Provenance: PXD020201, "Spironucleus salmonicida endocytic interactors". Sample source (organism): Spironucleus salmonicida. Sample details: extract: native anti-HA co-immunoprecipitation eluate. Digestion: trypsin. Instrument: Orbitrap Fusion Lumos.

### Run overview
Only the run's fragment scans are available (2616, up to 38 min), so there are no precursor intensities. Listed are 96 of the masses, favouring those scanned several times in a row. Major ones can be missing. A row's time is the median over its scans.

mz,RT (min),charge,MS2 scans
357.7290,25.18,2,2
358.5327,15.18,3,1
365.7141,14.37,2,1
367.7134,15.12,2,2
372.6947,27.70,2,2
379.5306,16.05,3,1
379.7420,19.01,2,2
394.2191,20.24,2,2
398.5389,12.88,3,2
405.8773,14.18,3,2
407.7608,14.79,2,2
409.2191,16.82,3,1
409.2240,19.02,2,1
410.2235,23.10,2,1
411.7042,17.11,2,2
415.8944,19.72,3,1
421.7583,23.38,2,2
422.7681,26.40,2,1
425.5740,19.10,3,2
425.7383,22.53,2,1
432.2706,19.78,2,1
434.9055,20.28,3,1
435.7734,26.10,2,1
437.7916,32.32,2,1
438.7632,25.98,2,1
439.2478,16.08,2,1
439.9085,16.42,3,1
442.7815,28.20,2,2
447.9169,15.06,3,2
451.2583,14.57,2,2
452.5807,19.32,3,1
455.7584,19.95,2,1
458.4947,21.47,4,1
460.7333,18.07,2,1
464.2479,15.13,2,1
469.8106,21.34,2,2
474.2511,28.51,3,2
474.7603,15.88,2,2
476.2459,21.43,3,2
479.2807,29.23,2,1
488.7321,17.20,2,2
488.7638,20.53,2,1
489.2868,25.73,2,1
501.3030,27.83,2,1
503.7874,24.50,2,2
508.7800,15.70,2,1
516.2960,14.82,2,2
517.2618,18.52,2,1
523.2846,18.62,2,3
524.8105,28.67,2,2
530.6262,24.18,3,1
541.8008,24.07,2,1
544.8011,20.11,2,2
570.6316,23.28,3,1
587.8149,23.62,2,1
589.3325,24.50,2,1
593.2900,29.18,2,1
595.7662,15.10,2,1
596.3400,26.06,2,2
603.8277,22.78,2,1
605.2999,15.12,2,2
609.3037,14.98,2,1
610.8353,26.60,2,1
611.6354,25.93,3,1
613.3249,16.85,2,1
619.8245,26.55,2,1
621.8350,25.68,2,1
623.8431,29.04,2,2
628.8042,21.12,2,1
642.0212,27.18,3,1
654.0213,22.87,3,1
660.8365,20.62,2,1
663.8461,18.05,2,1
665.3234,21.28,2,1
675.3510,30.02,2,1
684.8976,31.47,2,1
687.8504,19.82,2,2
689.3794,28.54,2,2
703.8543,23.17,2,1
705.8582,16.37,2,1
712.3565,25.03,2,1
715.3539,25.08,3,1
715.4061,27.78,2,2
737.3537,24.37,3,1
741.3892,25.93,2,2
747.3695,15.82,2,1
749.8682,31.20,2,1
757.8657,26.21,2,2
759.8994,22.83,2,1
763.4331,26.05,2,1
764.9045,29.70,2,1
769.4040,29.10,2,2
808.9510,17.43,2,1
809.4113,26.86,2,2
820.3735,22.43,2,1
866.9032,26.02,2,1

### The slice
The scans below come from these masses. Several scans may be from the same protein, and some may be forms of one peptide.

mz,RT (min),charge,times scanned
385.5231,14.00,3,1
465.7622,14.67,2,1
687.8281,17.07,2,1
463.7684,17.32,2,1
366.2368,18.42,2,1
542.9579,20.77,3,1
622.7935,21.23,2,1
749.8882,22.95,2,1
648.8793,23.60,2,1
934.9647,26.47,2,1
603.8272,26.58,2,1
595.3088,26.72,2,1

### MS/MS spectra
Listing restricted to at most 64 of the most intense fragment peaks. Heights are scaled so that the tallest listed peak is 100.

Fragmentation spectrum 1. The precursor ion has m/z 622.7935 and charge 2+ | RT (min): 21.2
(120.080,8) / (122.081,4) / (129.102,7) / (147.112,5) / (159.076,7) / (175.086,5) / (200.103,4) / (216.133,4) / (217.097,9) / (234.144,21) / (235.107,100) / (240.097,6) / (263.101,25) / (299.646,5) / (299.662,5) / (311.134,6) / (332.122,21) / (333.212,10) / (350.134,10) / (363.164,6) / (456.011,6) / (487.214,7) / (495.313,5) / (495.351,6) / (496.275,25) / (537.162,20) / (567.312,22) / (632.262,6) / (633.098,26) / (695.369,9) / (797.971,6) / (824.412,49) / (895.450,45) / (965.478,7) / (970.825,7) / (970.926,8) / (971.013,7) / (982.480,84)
Ion assignments:
immonium F 120.08
y1-H2O 129.10
y1 147.11
int. SA 159.08
int. QA 200.10
y2-H2O 216.13
y2 234.14
a2 235.11
b2 263.10
b3-H2O 332.12
y3 333.21
b3 350.13
int. QAY 363.16
y4 496.28
y5 567.31
y6 695.37
y7 824.41
y8 895.45
y9 982.48
Interpretation: DFSAEQAYVSK
Chance of being right: 0.99
Source protein: Kinesin-associated protein (SS50377_13441, V6LQW3)

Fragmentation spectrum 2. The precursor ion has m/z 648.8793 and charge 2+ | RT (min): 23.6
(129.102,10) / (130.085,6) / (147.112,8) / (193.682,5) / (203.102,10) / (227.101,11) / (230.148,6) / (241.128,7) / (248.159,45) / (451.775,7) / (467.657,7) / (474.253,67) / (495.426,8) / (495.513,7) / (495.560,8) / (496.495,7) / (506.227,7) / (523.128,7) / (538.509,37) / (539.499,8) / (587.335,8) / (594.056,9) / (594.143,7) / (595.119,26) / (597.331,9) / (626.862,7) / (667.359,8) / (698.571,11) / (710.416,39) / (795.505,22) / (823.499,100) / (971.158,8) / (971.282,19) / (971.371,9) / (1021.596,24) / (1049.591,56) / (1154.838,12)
Ion assignments:
y1-H2O 129.10
y1-NH3 130.09
y1 147.11
int. PE 227.10
y2-H2O 230.15
b2-NH3 241.13
y2 248.16
b8-H2O++ 451.78
y4 474.25
y5 587.34
b5 597.33
b6 710.42
a7 795.51
b7 823.50
a9 1021.60
b9 1049.59
Interpretation: TRPEILLPETK
Chance of being right: 0.99
Source protein: Pescadillo cell cycle regulator (SS50377_15199, V6LJX1)

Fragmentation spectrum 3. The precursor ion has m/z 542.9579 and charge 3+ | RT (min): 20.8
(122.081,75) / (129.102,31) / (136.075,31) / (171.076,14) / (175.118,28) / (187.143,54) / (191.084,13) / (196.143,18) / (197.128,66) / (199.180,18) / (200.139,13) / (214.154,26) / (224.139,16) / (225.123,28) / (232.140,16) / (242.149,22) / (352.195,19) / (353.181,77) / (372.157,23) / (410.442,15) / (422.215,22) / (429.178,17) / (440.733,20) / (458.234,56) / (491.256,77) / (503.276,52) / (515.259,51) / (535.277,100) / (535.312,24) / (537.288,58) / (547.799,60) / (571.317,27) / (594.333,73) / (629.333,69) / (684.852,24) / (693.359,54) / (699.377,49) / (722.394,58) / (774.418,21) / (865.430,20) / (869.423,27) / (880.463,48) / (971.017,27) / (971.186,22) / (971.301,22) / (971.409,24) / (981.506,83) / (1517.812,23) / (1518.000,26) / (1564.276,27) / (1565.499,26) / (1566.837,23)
Ion assignments:
y1-H2O 129.10
immonium Y 136.08
a2 214.15
b2-H2O 224.14
b2-NH3 225.12
b2 242.15
b3-H2O 352.20
b3-NH3 353.18
y7++ 440.73
y8++ 491.26
b4-H2O 515.26
y9++ 547.80
y4 594.33
y10++ 629.33
y11-NH3++ 684.85
y11++ 693.36
y5 722.39
y7 880.46
y8 981.51
Interpretation: QLQYLTSAQYQRK
Chance of being right: 0.99
Source protein: BRO1 domain-containing protein (SS50377_16005, V6LTV5)

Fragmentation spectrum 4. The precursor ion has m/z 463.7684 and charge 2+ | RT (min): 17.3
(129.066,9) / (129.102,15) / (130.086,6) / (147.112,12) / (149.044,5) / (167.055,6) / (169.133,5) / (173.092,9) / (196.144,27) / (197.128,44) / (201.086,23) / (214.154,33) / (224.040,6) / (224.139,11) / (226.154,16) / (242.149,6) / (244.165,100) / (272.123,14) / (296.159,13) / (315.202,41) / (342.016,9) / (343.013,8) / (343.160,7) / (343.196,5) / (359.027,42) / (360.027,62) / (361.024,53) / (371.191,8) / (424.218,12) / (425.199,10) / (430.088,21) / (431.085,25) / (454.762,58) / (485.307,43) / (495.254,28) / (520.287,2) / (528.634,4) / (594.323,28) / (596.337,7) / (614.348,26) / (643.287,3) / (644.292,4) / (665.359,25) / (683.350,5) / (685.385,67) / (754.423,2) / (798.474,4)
Ion assignments:
y1-H2O 129.10
y1-NH3 130.09
y1 147.11
int. AE-CO 173.09
int. AE 201.09
a2 214.15
b2-H2O 224.14
y2-H2O 226.15
b2 242.15
y2 244.17
int. AEA 272.12
b3-NH3 296.16
y3 315.20
y7++ 343.20
int. AEAV 371.19
b4-H2O 424.22
b4-NH3 425.20
precursor-H2O++ 454.76
y5 485.31
b5-H2O 495.25
b6-H2O 594.32
y6-H2O 596.34
y6 614.35
b7-H2O 665.36
y7 685.39
y8 798.47
Interpretation: QIAEAVAPK
Chance of being right: 0.99
Source protein: BRO1 domain-containing protein (SS50377_16005, V6LTV5)

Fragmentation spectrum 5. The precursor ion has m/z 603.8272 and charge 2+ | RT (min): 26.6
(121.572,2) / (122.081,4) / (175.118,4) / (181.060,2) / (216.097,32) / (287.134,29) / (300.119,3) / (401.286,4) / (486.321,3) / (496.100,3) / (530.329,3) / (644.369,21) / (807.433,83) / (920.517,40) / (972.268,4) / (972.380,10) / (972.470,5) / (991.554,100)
Ion assignments:
y1 175.12
b2 216.10
b3 287.13
y3 401.29
y4 530.33
y5 644.37
y6 807.43
y7 920.52
y8 991.55
Interpretation: SQAIYNEILR
Chance of being right: 0.99
Source protein: BRO1 domain-containing protein (SS50377_16005, V6LTV5)

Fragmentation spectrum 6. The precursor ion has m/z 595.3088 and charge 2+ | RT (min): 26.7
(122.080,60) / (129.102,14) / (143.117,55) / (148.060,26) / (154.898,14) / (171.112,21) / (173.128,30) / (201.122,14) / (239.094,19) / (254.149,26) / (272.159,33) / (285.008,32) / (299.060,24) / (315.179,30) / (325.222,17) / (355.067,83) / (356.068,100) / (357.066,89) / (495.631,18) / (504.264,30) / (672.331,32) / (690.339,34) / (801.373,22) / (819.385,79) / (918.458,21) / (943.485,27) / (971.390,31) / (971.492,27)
Ion assignments:
a2 143.12
y1 148.06
b2 171.11
int. TV-CO 173.13
int. TV 201.12
b3-H2O 254.15
b3 272.16
int. WK 315.18
y4 504.26
y5-H2O 672.33
y5 690.34
y6-H2O 801.37
y6 819.39
y7 918.46
b8 943.49
Interpretation: GLTVEWKEVE
Chance of being right: 0.99
Source protein: BRO1 domain-containing protein (SS50377_16005, V6LTV5)

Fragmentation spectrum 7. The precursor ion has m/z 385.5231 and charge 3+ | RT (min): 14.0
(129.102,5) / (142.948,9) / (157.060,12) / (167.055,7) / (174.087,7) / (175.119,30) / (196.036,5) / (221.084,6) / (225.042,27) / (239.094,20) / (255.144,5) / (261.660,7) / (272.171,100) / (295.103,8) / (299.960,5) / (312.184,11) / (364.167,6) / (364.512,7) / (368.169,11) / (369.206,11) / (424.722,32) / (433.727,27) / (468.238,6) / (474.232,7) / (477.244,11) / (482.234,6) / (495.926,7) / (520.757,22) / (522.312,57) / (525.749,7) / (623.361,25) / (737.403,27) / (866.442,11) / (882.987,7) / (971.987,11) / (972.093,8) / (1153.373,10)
Ion assignments:
a2 174.09
y1 175.12
y2-NH3 255.14
y4++ 261.66
y2 272.17
y5++ 312.18
y6++ 369.21
y7-H2O++ 424.72
y7++ 433.73
y8-H2O++ 468.24
y8++ 477.24
y9++ 520.76
y4 522.31
y5 623.36
y6 737.40
y7 866.44
Interpretation: NSSENTHIPR
Chance of being right: 0.99
Source protein: Pescadillo cell cycle regulator (SS50377_15199, V6LJX1)

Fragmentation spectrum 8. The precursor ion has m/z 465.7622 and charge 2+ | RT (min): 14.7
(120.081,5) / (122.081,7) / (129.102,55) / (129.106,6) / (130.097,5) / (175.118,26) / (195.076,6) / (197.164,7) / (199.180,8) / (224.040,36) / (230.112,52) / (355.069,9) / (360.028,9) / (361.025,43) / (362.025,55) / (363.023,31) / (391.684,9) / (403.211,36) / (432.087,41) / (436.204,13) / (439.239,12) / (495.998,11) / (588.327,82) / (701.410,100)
Ion assignments:
y1 175.12
b2 230.11
y3 403.21
y5 588.33
y6 701.41
Interpretation: TQLGKPMR
Chance of being right: 0.80
Alternative assignments: anything else, probability 0.20
Source protein: Pescadillo cell cycle regulator (SS50377_15199, V6LJX1), if the peptide is right

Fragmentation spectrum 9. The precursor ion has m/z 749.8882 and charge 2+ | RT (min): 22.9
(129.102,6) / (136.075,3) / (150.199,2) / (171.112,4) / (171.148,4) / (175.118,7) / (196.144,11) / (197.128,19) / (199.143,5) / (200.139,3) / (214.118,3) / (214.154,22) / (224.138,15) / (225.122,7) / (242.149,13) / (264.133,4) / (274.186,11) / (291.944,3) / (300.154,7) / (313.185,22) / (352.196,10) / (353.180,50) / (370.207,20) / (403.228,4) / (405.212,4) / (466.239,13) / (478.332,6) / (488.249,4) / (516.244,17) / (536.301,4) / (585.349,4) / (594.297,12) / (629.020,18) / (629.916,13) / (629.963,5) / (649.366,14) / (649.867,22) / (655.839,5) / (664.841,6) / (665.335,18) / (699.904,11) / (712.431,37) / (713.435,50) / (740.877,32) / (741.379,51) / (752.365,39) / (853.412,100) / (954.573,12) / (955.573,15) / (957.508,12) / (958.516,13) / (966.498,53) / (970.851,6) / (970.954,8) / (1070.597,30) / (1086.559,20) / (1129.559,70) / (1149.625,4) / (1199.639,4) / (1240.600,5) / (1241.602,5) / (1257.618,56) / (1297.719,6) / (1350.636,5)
Compared with scan 3, this peptide measures about 128.09 Da lighter. The peaks in common include that scan's b2. Moved by the same mass: that scan's y4 to 466.24 (y3 here), y5 to 594.30 (y4 here), y7 to 752.37 (y6 here), y8 to 853.41 (y7 here).
Ion assignments:
immonium Y 136.08
y1 175.12
a2 214.15
b2-H2O 224.14
b2-NH3 225.12
b2 242.15
b3-H2O 352.20
b3-NH3 353.18
b3 370.21
int. LQY 405.21
y3 466.24
b4-NH3 516.24
y4 594.30
y5 665.34
precursor-H2O++ 740.88
precursor-H2O++ isotope 741.38
y6 752.37
y7 853.41
y8 966.50
y9 1129.56
y10-NH3 1240.60
y10-NH3 isotope 1241.60
y10 1257.62
Interpretation: QLQYLTSAQYQR
Chance of being right: 0.99
Source protein: BRO1 domain-containing protein (SS50377_16005, V6LTV5)

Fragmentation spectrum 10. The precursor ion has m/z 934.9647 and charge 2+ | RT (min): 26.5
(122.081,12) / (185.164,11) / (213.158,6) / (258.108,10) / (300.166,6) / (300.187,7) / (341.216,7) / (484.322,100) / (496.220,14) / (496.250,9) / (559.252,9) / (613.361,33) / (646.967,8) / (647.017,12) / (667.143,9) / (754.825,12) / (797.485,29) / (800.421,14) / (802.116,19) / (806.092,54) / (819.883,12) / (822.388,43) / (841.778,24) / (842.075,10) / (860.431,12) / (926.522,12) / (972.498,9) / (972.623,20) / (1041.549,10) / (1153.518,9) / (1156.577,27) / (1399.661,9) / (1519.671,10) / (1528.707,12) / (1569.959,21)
Ion assignments:
a2 185.16
b2 213.16
int. QE 258.11
b3 341.22
y4 484.32
y5 613.36
y7 797.49
y14-H2O++ 819.88
y8 926.52
y9 1041.55
y10 1156.58
y12 1399.66
y13 1528.71
Interpretation: LVQEDQDDEALEPVLR
Chance of being right: 0.99
Source protein: Kinesin-associated protein (SS50377_13441, V6LQW3)

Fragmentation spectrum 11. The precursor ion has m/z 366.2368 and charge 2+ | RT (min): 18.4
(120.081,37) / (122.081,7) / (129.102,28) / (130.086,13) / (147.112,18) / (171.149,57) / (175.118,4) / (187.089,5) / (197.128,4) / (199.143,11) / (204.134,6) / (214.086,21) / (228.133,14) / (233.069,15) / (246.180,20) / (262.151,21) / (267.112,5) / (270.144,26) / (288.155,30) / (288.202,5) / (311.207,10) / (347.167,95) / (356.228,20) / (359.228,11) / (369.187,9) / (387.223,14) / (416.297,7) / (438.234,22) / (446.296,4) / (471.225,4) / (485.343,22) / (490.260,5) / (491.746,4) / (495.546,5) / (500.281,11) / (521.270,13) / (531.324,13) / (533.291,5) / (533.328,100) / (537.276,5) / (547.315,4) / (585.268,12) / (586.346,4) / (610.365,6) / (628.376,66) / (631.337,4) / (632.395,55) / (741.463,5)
Ion assignments:
y1-H2O 129.10
y1-NH3 130.09
y1 147.11
a2 171.15
b2 199.14
y2 246.18
int. SSL-H2O 270.14
int. SSL 288.16
int. VSSL 387.22
y4 446.30
y5 533.33
y6 632.40
Interpretation: VVSSLVK
Chance of being right: 0.98
Source protein: Kinesin-associated protein (SS50377_13441, V6LQW3)

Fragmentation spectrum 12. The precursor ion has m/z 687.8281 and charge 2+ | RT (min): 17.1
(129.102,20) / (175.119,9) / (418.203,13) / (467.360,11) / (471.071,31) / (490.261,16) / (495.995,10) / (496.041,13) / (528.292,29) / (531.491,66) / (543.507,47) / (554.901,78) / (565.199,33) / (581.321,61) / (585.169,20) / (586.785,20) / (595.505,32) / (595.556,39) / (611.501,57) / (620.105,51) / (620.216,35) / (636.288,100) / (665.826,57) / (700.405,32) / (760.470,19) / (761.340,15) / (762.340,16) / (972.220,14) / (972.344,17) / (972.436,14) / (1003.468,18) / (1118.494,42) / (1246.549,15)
Ion assignments:
y1 175.12
y3 418.20
y6 761.34
y8 1003.47
y9 1118.49
y10 1246.55
Interpretation: KQDLELDDNER
Chance of being right: 0.90
Source protein: Pescadillo cell cycle regulator (SS50377_15199, V6LJX1)

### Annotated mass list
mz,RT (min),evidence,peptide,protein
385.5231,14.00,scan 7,NSSENTHIPR,Pescadillo cell cycle regulator (V6LJX1)
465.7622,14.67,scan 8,TQLGKPMR (uncertain),"Pescadillo cell cycle regulator (V6LJX1), if the peptide is right"
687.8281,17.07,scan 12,KQDLELDDNER,Pescadillo cell cycle regulator (V6LJX1)
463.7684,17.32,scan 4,QIAEAVAPK,BRO1 domain-containing protein (V6LTV5)
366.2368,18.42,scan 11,VVSSLVK,Kinesin-associated protein (V6LQW3)
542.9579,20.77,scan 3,QLQYLTSAQYQRK,BRO1 domain-containing protein (V6LTV5)
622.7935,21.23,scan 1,DFSAEQAYVSK,Kinesin-associated protein (V6LQW3)
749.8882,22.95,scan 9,QLQYLTSAQYQR,BRO1 domain-containing protein (V6LTV5)
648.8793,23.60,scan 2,TRPEILLPETK,Pescadillo cell cycle regulator (V6LJX1)
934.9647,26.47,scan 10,LVQEDQDDEALEPVLR,Kinesin-associated protein (V6LQW3)
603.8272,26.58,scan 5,SQAIYNEILR,BRO1 domain-containing protein (V6LTV5)
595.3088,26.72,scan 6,GLTVEWKEVE,BRO1 domain-containing protein (V6LTV5)

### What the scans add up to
- Scans 1, 10 and 11: 3 peptides of Kinesin-associated protein (SS50377_13441, V6LQW3). These scans cover residues 188-194, 326-341 and 516-526 of its 820 residues.
- Scans 2, 7 and 12: 3 peptides of Pescadillo cell cycle regulator (SS50377_15199, V6LJX1). These scans cover residues 29-38, 404-414 and 457-467 of its 514 residues. Scan 8 may belong here too.
- Scans 3, 4, 5, 6 and 9: 5 peptides of BRO1 domain-containing protein (SS50377_16005, V6LTV5). These scans cover residues 221-233, 377-386, 493-501 and 583-592 of its 592 residues.